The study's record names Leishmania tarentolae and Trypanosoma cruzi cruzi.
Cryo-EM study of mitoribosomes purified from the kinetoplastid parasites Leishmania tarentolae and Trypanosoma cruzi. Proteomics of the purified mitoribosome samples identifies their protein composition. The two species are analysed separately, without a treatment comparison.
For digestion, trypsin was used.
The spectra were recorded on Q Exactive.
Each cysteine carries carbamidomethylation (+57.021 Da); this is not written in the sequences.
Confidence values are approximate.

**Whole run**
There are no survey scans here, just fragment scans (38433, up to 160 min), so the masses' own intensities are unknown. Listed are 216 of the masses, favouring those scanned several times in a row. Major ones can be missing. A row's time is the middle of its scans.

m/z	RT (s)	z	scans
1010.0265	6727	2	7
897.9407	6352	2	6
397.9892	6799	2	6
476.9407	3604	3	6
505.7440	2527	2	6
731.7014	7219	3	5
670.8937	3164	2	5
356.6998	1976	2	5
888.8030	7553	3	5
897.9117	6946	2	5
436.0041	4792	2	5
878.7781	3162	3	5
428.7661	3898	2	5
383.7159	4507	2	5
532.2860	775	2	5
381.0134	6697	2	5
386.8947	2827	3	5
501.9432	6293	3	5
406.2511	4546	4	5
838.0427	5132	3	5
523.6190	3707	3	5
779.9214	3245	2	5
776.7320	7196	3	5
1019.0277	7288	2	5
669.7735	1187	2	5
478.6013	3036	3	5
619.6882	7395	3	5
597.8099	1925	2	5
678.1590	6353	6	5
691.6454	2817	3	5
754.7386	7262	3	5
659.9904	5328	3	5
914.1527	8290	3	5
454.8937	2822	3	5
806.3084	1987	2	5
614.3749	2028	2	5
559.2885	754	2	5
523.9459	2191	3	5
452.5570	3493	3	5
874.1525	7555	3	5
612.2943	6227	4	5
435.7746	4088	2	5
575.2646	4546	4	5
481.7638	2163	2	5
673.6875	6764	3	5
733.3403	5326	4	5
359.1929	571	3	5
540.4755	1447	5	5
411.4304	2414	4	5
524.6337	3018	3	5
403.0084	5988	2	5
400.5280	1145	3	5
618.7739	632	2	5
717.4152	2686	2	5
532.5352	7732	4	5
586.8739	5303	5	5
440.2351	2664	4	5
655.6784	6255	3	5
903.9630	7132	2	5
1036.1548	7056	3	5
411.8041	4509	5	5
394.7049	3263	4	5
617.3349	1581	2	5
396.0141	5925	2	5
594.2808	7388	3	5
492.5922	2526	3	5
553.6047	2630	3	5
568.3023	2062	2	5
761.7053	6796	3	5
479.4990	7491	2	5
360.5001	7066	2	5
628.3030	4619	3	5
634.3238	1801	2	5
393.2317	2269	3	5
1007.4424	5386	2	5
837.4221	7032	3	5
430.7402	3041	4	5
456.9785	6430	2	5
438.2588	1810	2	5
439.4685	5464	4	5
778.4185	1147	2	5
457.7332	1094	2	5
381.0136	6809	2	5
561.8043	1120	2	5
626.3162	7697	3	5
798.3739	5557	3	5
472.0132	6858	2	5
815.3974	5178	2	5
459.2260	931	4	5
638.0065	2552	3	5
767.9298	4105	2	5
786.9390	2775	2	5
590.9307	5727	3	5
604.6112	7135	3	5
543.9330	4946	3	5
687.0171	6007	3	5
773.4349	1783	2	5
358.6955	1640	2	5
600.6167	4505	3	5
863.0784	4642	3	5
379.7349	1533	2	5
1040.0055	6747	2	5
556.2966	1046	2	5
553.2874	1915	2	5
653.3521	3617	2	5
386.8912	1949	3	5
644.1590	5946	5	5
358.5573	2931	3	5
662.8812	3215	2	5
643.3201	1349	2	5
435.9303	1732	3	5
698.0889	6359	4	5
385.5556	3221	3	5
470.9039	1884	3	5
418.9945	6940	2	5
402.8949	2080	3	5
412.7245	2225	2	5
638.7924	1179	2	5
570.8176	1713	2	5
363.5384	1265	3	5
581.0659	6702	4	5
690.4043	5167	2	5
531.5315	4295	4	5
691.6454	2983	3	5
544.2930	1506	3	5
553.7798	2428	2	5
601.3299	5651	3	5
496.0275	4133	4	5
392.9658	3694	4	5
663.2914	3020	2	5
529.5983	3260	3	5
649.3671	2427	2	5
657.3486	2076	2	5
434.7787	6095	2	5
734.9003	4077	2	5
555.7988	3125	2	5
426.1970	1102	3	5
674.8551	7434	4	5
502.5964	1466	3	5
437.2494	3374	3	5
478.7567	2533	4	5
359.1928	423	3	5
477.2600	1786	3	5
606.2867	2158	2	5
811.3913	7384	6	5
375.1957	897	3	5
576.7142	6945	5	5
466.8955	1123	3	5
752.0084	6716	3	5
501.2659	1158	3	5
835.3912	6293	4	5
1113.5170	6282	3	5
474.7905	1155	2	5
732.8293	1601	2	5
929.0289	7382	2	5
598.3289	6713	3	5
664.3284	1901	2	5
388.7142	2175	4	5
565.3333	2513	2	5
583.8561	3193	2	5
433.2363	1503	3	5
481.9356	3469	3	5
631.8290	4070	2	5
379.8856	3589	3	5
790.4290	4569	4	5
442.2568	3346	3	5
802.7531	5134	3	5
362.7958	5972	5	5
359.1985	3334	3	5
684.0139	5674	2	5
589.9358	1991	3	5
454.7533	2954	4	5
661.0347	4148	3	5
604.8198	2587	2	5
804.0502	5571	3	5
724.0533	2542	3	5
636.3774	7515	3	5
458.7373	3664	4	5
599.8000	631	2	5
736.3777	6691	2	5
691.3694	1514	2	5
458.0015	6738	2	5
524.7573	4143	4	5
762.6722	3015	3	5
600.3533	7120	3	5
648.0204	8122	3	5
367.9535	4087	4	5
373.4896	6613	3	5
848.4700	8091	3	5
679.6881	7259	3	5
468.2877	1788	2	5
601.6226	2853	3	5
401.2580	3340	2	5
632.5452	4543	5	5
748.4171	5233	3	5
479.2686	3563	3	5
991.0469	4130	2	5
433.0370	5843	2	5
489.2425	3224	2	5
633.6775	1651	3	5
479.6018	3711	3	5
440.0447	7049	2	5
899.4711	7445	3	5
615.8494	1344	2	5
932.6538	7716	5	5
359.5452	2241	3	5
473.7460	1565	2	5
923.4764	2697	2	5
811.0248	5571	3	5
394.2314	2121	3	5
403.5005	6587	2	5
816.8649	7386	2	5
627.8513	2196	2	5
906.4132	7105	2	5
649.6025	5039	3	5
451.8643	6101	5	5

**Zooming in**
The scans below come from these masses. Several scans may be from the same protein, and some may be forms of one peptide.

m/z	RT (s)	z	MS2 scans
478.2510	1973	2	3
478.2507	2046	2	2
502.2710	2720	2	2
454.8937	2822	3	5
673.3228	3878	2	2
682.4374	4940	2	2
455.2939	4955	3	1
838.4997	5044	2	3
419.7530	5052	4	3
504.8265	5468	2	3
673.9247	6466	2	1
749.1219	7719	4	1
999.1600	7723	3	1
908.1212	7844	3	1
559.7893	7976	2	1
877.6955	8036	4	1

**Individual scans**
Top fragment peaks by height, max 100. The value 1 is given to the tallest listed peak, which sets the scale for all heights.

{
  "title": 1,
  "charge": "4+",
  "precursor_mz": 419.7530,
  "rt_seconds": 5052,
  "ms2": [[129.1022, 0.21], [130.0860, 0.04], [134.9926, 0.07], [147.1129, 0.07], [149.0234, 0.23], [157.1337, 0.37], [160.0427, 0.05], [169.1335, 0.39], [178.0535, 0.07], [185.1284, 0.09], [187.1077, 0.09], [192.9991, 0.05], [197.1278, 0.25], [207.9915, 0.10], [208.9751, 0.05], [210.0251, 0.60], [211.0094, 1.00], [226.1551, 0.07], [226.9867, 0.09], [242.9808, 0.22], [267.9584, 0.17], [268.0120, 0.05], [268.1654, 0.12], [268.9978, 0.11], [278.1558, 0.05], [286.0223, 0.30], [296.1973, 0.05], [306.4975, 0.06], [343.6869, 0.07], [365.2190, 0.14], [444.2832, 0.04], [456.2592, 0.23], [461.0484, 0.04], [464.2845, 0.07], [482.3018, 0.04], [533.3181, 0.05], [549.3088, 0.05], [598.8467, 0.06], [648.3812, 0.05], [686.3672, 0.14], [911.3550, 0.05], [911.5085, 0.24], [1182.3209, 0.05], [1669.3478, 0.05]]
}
Leading candidate: ALPVVSVVPKHVATMK
Match confidence: 0.99
Assigned peaks:
y1-18: 129.1022
y1-17: 130.0860
y1: 147.1129
a2: 157.1337
b2: 185.1284
y2: 278.1558
internal PVV: 296.1973
y6(2+): 343.6869
y8(2+): 456.2592
internal PVVSV: 482.3018
internal PKHVA: 533.3181
y5: 549.3088
y11(2+): 598.8467
y12(2+): 648.3812
y6: 686.3672
y8: 911.5085

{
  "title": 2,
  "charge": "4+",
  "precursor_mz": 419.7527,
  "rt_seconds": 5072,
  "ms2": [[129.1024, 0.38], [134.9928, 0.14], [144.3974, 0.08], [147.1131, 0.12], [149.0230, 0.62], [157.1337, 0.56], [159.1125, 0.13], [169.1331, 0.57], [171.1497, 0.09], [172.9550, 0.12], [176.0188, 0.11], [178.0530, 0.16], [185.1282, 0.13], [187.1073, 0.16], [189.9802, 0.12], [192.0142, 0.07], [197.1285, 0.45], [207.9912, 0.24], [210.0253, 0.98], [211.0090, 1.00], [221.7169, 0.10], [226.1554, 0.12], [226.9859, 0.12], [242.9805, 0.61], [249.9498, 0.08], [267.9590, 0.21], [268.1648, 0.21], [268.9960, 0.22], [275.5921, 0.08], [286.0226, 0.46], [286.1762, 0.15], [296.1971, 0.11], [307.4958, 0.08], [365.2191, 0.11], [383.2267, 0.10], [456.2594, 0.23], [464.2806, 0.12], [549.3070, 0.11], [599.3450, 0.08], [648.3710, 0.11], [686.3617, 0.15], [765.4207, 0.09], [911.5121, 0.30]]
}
The same precursor as scan 1 and at about the same time. Shared peaks include that scan's b2, y1, y5, y6, y8, y8(2+) and y12(2+).
Leading candidate: ALPVVSVVPKHVATMK
Match confidence: 0.90
Assigned peaks:
y1-18: 129.1024
y1: 147.1131
a2: 157.1337
b2: 185.1282
y8(2+): 456.2594
y5: 549.3070
y12(2+): 648.3710
y6: 686.3617
y8: 911.5121

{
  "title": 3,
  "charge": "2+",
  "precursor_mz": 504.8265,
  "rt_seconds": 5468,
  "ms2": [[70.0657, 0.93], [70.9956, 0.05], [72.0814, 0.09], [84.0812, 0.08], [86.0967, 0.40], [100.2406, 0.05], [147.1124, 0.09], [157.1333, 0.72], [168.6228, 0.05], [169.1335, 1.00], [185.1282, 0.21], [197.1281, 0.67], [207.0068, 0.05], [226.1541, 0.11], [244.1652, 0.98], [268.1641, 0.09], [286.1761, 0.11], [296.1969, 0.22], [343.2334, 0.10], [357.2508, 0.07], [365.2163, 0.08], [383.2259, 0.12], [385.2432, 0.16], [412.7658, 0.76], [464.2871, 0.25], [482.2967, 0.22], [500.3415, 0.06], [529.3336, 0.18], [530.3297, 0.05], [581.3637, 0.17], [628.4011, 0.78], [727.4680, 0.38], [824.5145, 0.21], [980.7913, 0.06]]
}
Relative to scan 2, the neutral mass is about 667.34 Da lighter. Shared peaks include scan 2's b2 and y1. Moved by the same mass: scan 2's y8 to 244.1652 (y2 here).
Leading candidate: ALPVVSVVPK
Match confidence: 0.99
Assigned peaks:
Imm-P: 70.0657
Imm-V: 72.0814
Imm-K-17: 84.0812
Imm-L/I: 86.0967
y1: 147.1124
a2: 157.1333
internal PV-28: 169.1335
b2: 185.1282
internal PV: 197.1281
y2-18: 226.1541
y2: 244.1652
internal VVS-18: 268.1641
internal VVS: 286.1761
internal PVV: 296.1969
y3: 343.2334
internal PVVS: 383.2259
internal VVSV: 385.2432
y8(2+): 412.7658
internal PVVSV: 482.2967
y5: 529.3336
internal PVVSVV: 581.3637
y6: 628.4011
y7: 727.4680
y8: 824.5145

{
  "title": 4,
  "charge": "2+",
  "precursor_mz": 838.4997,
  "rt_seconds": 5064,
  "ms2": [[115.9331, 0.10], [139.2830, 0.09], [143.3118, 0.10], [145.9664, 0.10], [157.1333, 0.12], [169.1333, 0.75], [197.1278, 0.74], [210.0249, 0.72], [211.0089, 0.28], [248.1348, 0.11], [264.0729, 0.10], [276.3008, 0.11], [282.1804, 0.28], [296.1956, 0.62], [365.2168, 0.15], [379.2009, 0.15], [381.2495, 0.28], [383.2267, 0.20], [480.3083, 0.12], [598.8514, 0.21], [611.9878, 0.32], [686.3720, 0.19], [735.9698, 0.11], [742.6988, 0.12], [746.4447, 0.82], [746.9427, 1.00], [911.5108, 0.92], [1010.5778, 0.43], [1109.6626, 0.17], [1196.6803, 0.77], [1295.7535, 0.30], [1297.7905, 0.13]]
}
The same neutral mass as scan 1, at another charge and at about the same time. Recurring here: scan 1's y6, y8 and y11(2+).
Leading candidate: ALPVVSVVPKHVATMK
Match confidence: 0.99
Assigned peaks:
a2: 157.1333
internal PV-28: 169.1333
internal PV: 197.1278
b3: 282.1804
internal PVV: 296.1956
y3: 379.2009
b4: 381.2495
internal PVVS: 383.2267
y11(2+): 598.8514
y6: 686.3720
y14(2+): 746.4447
y14(2+) 13C: 746.9427
y8: 911.5108
y9: 1010.5778
y10: 1109.6626
y11: 1196.6803
y12: 1295.7535
b13: 1297.7905

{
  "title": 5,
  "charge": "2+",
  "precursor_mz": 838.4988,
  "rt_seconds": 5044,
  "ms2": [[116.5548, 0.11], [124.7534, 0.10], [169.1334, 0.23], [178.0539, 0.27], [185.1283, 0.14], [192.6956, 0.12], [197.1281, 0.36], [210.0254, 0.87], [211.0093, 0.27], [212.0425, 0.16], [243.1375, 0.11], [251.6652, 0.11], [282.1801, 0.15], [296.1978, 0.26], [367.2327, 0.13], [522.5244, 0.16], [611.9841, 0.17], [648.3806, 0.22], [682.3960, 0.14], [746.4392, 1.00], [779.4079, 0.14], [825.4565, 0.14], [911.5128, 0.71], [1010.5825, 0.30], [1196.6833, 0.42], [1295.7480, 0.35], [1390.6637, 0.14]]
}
The same neutral mass as scan 1, at another charge and at about the same time. Recurring here: scan 1's b2, y8 and y12(2+).
Leading candidate: ALPVVSVVPKHVATMK
Match confidence: 0.90
Assigned peaks:
internal PV-28: 169.1334
b2: 185.1283
internal PV: 197.1281
b3: 282.1801
internal PVV: 296.1978
y12(2+): 648.3806
y14(2+): 746.4392
y8: 911.5128
y9: 1010.5825
y11: 1196.6833
y12: 1295.7480

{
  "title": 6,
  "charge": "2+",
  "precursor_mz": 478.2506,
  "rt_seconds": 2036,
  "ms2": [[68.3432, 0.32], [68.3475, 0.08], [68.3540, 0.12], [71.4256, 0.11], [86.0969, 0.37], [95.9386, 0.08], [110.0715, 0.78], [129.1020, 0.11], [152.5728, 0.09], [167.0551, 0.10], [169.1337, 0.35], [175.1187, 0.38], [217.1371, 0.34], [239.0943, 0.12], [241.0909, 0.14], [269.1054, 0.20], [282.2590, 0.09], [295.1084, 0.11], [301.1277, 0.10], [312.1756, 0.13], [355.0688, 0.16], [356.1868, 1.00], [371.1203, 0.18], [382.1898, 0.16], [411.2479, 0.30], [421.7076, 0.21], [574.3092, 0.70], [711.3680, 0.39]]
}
Leading candidate: IMHYVHR
Match confidence: 0.99
Assigned peaks:
Imm-L/I: 86.0969
Imm-H: 110.0715
y1: 175.1187
a2: 217.1371
internal MH: 269.1054
internal HY: 301.1277
y2: 312.1756
y5(2+): 356.1868
b3: 382.1898
y3: 411.2479
y6(2+): 421.7076
y4: 574.3092
y5: 711.3680

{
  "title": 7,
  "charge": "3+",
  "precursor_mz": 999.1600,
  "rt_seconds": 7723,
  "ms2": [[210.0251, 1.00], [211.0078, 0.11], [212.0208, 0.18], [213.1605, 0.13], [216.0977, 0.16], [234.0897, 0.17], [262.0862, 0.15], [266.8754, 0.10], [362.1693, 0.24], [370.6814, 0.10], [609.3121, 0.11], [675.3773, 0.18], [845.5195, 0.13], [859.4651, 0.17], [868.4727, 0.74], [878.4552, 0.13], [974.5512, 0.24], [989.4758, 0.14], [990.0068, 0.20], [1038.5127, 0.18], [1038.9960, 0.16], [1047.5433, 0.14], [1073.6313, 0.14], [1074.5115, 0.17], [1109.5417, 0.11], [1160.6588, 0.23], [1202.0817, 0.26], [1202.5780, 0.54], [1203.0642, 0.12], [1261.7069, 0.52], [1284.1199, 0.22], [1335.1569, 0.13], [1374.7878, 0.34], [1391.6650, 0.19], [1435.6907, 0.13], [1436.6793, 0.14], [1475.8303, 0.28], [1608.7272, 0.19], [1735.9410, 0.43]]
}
Leading candidate: LVNTYGQAAVNAALGDSWDAVSDKEKDR isolated at M+2
Match confidence: 0.50
Lower-ranked matches: LVNTYGQAAVN[Deamidated]AALGDSWDAVSDKEKDR isolated at M+1 (0.35)
Assigned peaks for the leading candidate:
b2: 213.1605
y5: 675.3773
y19(2+): 1038.5127
y9: 1047.5433
y21(2+): 1109.5417
y23(2+): 1202.0817
y23(2+) 13C: 1202.5780
y12: 1435.6907

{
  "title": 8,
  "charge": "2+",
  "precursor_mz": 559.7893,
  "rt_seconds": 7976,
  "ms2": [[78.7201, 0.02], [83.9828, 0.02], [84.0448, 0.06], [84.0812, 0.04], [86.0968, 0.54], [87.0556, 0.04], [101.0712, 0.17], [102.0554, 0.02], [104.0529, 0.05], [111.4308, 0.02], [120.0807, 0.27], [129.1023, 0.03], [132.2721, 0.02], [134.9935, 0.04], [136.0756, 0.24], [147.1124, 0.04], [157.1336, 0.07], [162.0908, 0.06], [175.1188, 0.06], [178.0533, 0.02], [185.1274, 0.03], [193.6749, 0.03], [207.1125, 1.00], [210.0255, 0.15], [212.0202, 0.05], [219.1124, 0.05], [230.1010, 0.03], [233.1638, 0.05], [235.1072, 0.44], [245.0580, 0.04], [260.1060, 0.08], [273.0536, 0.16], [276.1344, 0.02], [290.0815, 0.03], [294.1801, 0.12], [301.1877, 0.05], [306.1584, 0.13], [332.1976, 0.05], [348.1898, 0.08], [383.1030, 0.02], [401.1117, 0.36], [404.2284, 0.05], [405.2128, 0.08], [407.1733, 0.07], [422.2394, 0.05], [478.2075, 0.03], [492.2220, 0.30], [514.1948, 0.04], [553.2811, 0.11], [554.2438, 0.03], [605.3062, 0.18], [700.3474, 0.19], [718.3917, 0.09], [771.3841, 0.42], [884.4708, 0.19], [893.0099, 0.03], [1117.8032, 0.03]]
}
Leading candidate: SFIAFMQFK
Match confidence: 0.99
Assigned peaks:
Imm-Q-17: 84.0448
Imm-K-17: 84.0812
Imm-L/I: 86.0968
Imm-Q: 101.0712
Imm-M: 104.0529
Imm-F: 120.0807
y1-18: 129.1023
y1: 147.1124
internal IA-28: 157.1336
internal IA: 185.1274
a2: 207.1125
internal AF: 219.1124
b2: 235.1072
internal MQ: 260.1060
internal QF: 276.1344
y2: 294.1801
internal FIA: 332.1976
b3: 348.1898
y3-18: 404.2284
y3-17: 405.2128
internal FMQ: 407.1733
y3: 422.2394
internal AFMQ: 478.2075
y4: 553.2811
internal FMQF: 554.2438
y5: 700.3474
y6: 771.3841
y7: 884.4708

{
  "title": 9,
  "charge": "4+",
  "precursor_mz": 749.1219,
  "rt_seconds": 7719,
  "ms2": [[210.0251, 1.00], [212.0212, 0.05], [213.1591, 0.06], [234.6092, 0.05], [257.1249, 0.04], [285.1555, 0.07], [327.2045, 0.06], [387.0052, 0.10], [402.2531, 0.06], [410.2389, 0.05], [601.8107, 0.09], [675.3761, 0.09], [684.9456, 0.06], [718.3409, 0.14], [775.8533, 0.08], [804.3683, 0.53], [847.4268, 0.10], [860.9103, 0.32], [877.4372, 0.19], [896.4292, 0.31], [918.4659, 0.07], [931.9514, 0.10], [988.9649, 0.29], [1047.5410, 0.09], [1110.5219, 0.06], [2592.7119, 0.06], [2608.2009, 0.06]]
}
Leading candidate: LVNTYGQAAVNAALGDSWDAVSDKEKDR
Match confidence: 0.99
Assigned peaks:
b2: 213.1591
internal GQA: 257.1249
internal AVN: 285.1555
b3: 327.2045
b4-18: 410.2389
y5: 675.3761
y12(2+): 718.3409
y13(2+): 775.8533
y14(2+): 804.3683
b8: 847.4268
y15(2+): 860.9103
y7: 877.4372
y16(2+): 896.4292
b9: 918.4659
y17(2+): 931.9514
y18(2+): 988.9649
y9: 1047.5410

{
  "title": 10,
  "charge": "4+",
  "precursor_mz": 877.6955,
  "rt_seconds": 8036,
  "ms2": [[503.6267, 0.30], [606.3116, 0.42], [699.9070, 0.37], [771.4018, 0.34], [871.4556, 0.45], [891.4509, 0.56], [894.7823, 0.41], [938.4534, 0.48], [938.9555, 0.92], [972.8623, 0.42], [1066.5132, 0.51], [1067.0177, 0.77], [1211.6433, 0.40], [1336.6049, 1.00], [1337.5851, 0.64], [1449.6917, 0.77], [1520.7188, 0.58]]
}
Leading candidate: VLEDQAKLVNTYGQAAVNAALGDSWDAVSDKEK isolated at M+2
Match confidence: 0.90
Assigned peaks:
y5: 606.3116
b14-18(2+): 771.4018
y8: 891.4509
y18(2+): 938.4534
y18(2+) 13C: 938.9555
y21(2+): 1066.5132
y21(2+) 13C: 1067.0177
b11: 1211.6433
y12: 1336.6049
y13: 1449.6917
y14: 1520.7188

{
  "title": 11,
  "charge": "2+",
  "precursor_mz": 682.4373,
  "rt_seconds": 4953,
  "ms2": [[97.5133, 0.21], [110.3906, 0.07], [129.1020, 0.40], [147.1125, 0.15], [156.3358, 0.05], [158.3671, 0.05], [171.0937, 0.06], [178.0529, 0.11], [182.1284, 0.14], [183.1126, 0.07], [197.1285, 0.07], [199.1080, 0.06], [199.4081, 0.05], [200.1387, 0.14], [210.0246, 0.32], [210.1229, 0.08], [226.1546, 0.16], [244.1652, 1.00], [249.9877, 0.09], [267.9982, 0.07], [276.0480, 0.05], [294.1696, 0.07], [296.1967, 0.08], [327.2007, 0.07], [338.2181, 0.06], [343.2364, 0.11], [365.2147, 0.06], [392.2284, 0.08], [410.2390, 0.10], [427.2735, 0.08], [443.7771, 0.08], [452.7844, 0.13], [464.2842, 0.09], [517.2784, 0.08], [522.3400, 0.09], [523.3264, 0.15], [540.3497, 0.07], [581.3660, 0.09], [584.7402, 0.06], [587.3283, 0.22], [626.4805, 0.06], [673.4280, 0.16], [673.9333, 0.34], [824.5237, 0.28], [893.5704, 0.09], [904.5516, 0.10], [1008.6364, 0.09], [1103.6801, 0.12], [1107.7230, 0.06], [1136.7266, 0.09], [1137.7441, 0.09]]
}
Against scan 3, the neutral mass is about 355.22 Da heavier. Recurring here: scan 3's y1, y2, y3 and y8. Moved by the same mass: that scan's b2 to 540.3497 (b5 here).
Leading candidate: QVKALPVVSVVPK
Match confidence: 0.99
Assigned peaks:
y1-18: 129.1020
y1: 147.1125
internal PV: 197.1285
a2: 200.1387
b2-18: 210.1229
y2-18: 226.1546
y2: 244.1652
internal PVV: 296.1967
b3-18: 338.2181
y3: 343.2364
b4-17: 410.2390
b4: 427.2735
b9-18(2+): 452.7844
b5-18: 522.3400
b5-17: 523.3264
b5: 540.3497
internal PVVSVV: 581.3660
p-18(2+): 673.4280
p-17(2+): 673.9333
y8: 824.5237
b9-18: 904.5516
y10: 1008.6364
b11-17: 1103.6801
y11: 1136.7266

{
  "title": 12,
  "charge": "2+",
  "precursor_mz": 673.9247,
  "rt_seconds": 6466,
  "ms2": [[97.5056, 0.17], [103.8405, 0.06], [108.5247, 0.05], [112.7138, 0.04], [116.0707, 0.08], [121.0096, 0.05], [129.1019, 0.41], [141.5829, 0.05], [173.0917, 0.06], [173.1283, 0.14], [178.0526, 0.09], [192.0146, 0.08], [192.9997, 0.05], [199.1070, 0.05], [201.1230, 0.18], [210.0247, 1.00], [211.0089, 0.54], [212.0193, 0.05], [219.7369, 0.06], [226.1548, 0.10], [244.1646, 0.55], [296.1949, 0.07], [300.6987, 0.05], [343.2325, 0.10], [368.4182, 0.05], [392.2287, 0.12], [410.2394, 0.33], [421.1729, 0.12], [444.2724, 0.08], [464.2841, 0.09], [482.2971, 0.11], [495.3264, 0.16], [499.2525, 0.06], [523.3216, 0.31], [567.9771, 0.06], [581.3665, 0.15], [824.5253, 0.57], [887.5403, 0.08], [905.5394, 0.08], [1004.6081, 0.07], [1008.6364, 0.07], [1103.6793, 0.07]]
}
Compared with scan 11, this peptide measures about 17.03 Da lighter. The peaks in common include that scan's y2, y3, y8 and y10. Moved by the same mass: scan 11's b4 to 410.2394, b5 to 523.3216.
Leading candidate: [Gln->pyro-Glu]-QVKALPVVSVVPK
Match confidence: 0.99
Assigned peaks:
y1-18: 129.1019
y2-18: 226.1548
y2: 244.1646
internal PVV: 296.1949
y3: 343.2325
b4-18: 392.2287
b4: 410.2394
b9-18(2+): 444.2724
internal PVVSV: 482.2971
a5: 495.3264
b5: 523.3216
internal PVVSVV: 581.3665
y8: 824.5253
b9-18: 887.5403
b9: 905.5394
b10: 1004.6081
y10: 1008.6364
b11: 1103.6793

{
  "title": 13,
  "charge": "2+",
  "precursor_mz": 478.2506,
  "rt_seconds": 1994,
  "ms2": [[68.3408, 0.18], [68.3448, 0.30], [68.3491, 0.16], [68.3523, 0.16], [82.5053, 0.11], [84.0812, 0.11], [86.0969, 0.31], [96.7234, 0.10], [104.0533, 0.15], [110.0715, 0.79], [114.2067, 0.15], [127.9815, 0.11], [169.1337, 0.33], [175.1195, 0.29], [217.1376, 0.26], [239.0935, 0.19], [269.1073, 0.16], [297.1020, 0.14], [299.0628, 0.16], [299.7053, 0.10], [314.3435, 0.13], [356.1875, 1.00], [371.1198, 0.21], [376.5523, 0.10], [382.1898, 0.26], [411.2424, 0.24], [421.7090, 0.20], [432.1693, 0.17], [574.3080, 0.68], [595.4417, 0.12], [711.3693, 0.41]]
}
The same precursor as scan 6. Recurring here: scan 6's b3, y1, y3, y4, y5, y5(2+) and y6(2+).
Leading candidate: IMHYVHR
Match confidence: 0.99
Assigned peaks:
Imm-L/I: 86.0969
Imm-M: 104.0533
Imm-H: 110.0715
y1: 175.1195
a2: 217.1376
internal MH: 269.1073
y5(2+): 356.1875
b3: 382.1898
y3: 411.2424
y6(2+): 421.7090
internal MHY: 432.1693
y4: 574.3080
y5: 711.3693

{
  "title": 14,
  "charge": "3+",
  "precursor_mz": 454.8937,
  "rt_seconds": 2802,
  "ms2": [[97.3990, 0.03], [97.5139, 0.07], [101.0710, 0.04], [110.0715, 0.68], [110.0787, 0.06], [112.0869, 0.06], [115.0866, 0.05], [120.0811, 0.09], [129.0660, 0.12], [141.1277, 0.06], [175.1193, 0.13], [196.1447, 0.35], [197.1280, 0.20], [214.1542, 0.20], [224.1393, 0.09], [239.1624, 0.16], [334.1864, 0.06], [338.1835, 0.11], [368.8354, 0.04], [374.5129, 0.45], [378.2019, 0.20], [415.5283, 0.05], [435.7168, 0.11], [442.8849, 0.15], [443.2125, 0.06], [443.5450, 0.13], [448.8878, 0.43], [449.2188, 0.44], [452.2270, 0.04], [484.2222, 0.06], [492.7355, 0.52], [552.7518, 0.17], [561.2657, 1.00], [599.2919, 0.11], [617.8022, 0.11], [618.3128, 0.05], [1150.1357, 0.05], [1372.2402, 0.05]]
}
Leading candidate: QIHNDRFNYR
Match confidence: 0.99
Assigned peaks:
a1: 101.0710
Imm-H: 110.0715
Imm-R-17: 112.0869
Imm-F: 120.0811
y1: 175.1193
a2: 214.1542
b2-18: 224.1393
y2: 338.1835
y8(3+): 374.5129
y5(2+): 378.2019
y6(2+): 435.7168
p-18(3+): 448.8878
p-17(3+): 449.2188
y3: 452.2270
y7-17(2+): 484.2222
y7(2+): 492.7355
y8-17(2+): 552.7518
y8(2+): 561.2657
y4: 599.2919
y9(2+): 617.8022

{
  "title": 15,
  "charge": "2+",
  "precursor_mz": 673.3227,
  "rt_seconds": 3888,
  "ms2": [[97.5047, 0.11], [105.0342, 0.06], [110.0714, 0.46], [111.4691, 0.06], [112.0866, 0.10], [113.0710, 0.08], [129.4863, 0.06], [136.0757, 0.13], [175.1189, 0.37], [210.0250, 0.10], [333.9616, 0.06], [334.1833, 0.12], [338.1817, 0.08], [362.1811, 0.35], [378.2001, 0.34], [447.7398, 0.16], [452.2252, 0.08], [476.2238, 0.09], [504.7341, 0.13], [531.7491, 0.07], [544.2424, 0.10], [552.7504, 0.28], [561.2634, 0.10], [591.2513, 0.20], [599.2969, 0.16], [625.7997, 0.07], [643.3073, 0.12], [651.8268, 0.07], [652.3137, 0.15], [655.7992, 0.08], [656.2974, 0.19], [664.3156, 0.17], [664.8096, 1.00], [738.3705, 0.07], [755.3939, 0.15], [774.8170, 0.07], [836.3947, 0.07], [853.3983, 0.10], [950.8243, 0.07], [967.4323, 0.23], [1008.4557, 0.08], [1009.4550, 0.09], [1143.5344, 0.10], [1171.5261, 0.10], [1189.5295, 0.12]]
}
Compared with scan 14, this peptide measures about 17.03 Da lighter. Shared peaks include scan 14's y1, y2, y3, y4, y5(2+) and y8(2+).
Leading candidate: [Gln->pyro-Glu]-QIHNDRFNYR
Match confidence: 0.99
Assigned peaks:
Imm-H: 110.0714
Imm-R-17: 112.0866
Imm-Y: 136.0757
y1: 175.1189
a3: 334.1833
y2: 338.1817
b3: 362.1811
y5(2+): 378.2001
y3: 452.2252
b4: 476.2238
b8(2+): 504.7341
y8-17(2+): 552.7504
y8(2+): 561.2634
b5: 591.2513
y4: 599.2969
p-18(2+): 664.3156
p-17(2+): 664.8096
y5-17: 738.3705
y5: 755.3939
y6-17: 853.3983
y7-17: 967.4323
b8: 1008.4557
b8 13C: 1009.4550
a9: 1143.5344
b9: 1171.5261

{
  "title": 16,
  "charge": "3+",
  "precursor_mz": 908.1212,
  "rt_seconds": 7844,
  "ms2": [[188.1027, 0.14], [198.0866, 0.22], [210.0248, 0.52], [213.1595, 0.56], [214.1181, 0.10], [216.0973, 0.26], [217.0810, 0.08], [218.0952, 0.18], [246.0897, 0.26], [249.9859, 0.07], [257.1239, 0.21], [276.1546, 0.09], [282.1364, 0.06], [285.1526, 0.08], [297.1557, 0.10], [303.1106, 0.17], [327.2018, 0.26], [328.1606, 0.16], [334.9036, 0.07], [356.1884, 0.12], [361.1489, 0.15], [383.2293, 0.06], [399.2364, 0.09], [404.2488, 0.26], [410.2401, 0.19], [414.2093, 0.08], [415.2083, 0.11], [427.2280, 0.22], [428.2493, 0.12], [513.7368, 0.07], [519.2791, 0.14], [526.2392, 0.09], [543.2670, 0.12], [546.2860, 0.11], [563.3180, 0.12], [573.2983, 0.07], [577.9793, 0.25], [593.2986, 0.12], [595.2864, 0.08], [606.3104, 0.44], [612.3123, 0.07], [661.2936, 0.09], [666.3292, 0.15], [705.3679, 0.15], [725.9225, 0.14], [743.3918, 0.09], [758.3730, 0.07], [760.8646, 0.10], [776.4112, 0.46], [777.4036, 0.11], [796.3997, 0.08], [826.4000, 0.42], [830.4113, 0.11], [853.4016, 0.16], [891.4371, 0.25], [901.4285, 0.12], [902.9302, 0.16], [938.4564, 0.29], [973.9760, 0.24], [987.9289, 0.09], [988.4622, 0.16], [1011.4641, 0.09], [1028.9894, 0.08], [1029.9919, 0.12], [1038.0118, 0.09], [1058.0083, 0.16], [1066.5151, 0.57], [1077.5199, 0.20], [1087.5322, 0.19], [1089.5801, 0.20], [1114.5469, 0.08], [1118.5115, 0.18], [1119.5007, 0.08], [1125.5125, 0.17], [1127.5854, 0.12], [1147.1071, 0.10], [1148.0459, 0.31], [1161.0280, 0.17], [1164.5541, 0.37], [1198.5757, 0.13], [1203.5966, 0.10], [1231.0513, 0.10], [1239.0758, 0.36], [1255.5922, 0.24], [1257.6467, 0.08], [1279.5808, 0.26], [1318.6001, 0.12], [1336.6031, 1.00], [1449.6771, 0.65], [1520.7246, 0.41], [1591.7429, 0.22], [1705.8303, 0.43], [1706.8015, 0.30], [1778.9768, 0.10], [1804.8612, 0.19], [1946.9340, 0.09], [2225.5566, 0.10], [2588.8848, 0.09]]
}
Compared with scan 9, the neutral mass is about 271.12 Da lighter. The peaks in common include scan 9's b2 and b3. Moved by the same mass, divided by the ion's charge: that scan's y5 to 404.2488 (y3 here), y7 to 606.3104 (y5 here), y9 to 776.4112 (y7 here), y16(2+) to 760.8646 (y14(2+) here), y18(2+) to 853.4016 (y16(2+) here).
Leading candidate: LVNTYGQAAVNAALGDSWDAVSDKEK
Match confidence: 0.90
Assigned peaks:
internal NT-28: 188.1027
internal NT-18: 198.0866
b2: 213.1595
internal VN: 214.1181
internal NT: 216.0973
internal GQA: 257.1239
y2: 276.1546
b3: 327.2018
internal GQAA: 328.1606
y3: 404.2488
b4-18: 410.2401
b4: 428.2493
y4: 519.2791
b5-18: 573.2983
y5: 606.3104
y6: 705.3679
b7-18: 758.3730
y14(2+): 760.8646
y7: 776.4112
b8-17: 830.4113
y16(2+): 853.4016
y8: 891.4371
b9-17: 901.4285
y17(2+): 902.9302
y18(2+): 938.4564
y19(2+): 973.9760
y20-18(2+): 1028.9894
y20(2+): 1038.0118
y21-17(2+): 1058.0083
y21(2+): 1066.5151
y9: 1077.5199
b11-17: 1114.5469
y22(2+): 1148.0459
y10: 1164.5541
y23(2+): 1198.5757
y24(2+): 1255.5922
y11: 1279.5808
y12-18: 1318.6001
y12: 1336.6031
y13: 1449.6771
y14: 1520.7246
y15: 1591.7429
y17: 1804.8612
b19: 1946.9340
Looks chimeric with: NMGVAPRFDVWNESYEPWQHMK/3 at m/z 907.75, with b2 246.0897, b3 303.1106, y3 415.2083, y4 543.2670, y6 826.4000, b9 988.4622, b10 1087.5322, y8 1118.5115

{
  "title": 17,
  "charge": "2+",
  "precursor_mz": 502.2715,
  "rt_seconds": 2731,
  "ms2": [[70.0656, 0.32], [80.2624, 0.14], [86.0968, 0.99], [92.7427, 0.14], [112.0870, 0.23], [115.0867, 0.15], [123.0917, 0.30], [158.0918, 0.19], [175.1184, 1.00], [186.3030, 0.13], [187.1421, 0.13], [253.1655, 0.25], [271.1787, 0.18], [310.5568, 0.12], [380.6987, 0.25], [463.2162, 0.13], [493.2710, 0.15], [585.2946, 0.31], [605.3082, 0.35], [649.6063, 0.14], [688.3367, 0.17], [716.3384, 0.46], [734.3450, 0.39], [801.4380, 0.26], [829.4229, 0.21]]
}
Leading candidate: LREGEMLR
Match confidence: 0.99
Assigned peaks:
Imm-L/I: 86.0968
Imm-R-17: 112.0870
y1-17: 158.0918
y1: 175.1184
b2-17: 253.1655
y2-17: 271.1787
p-18(2+): 493.2710
b5: 585.2946
y5: 605.3082
b6: 716.3384
y6: 734.3450
b7: 829.4229

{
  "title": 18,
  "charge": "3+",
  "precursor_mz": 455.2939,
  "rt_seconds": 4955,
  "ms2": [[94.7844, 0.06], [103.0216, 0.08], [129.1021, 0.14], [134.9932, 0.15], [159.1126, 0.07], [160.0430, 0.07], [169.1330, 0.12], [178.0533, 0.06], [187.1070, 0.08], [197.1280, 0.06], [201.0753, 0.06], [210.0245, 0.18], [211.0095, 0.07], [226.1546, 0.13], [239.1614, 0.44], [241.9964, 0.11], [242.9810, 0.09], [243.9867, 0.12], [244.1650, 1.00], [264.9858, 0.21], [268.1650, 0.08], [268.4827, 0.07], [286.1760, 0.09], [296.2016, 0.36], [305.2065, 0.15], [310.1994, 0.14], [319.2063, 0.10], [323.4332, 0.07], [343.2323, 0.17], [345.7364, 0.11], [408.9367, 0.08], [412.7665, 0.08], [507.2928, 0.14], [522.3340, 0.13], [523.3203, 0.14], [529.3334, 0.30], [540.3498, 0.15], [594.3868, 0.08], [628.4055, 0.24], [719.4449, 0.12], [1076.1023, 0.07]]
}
The same neutral mass as scan 11, at another charge and at about the same time. Shared peaks include that scan's b5, y2 and y3.
Leading candidate: QVKALPVVSVVPK
Match confidence: 0.99
Assigned peaks:
y1-18: 129.1021
internal VS-28: 159.1126
internal PV-28: 169.1330
internal VS: 187.1070
internal PV: 197.1280
y2-18: 226.1546
y2: 244.1650
internal VVS-18: 268.1650
internal VVS: 286.1760
b6-18(2+): 310.1994
b6(2+): 319.2063
y3: 343.2323
y8(2+): 412.7665
b5-18: 522.3340
b5-17: 523.3203
y5: 529.3334
b5: 540.3498
y6: 628.4055
b7-17: 719.4449

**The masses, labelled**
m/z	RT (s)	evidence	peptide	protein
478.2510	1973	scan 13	IMHYVHR	Uncharacterized protein (A0A2V2VP10)
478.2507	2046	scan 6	IMHYVHR	Uncharacterized protein (A0A2V2VP10)
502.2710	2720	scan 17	LREGEMLR	Uncharacterized protein (A0A2V2VP10)
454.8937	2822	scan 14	QIHNDRFNYR	Uncharacterized protein (A0A2V2VP10)
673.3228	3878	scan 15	[Gln->pyro-Glu]-QIHNDRFNYR	Uncharacterized protein (A0A2V2VP10)
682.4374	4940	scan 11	QVKALPVVSVVPK	Uncharacterized protein (A0A2V2VP10)
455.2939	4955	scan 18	QVKALPVVSVVPK	Uncharacterized protein (A0A2V2VP10)
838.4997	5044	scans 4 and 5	ALPVVSVVPKHVATMK	Uncharacterized protein (A0A2V2VP10)
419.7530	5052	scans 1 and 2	ALPVVSVVPKHVATMK	Uncharacterized protein (A0A2V2VP10)
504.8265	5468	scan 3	ALPVVSVVPK	Uncharacterized protein (A0A2V2VP10)
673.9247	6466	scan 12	[Gln->pyro-Glu]-QVKALPVVSVVPK	Uncharacterized protein (A0A2V2VP10)
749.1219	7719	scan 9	LVNTYGQAAVNAALGDSWDAVSDKEKDR	Uncharacterized protein (A0A2V2VP10)
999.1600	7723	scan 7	LVNTYGQAAVNAALGDSWDAVSDKEKDR isolated at M+2 (uncertain)	Uncharacterized protein (A0A2V2VP10)
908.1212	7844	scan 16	LVNTYGQAAVNAALGDSWDAVSDKEK	Uncharacterized protein (A0A2V2VP10)
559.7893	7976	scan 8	SFIAFMQFK	Uncharacterized protein (A0A2V2VP10)
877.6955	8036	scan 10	VLEDQAKLVNTYGQAAVNAALGDSWDAVSDKEK isolated at M+2	Uncharacterized protein (A0A2V2VP10)

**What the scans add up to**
- Scans 1, 2, 3, 4, 5, 6, 7, 8, 9, 10, 11, 12, 13, 14, 15, 16, 17 and 18: 10 peptides of Uncharacterized protein (C3747_247g25, A0A2V2VP10, Trypanosoma cruzi). These scans cover residues 61-67, 90-97, 107-115, 119-153 and 161-189 of its 193 residues.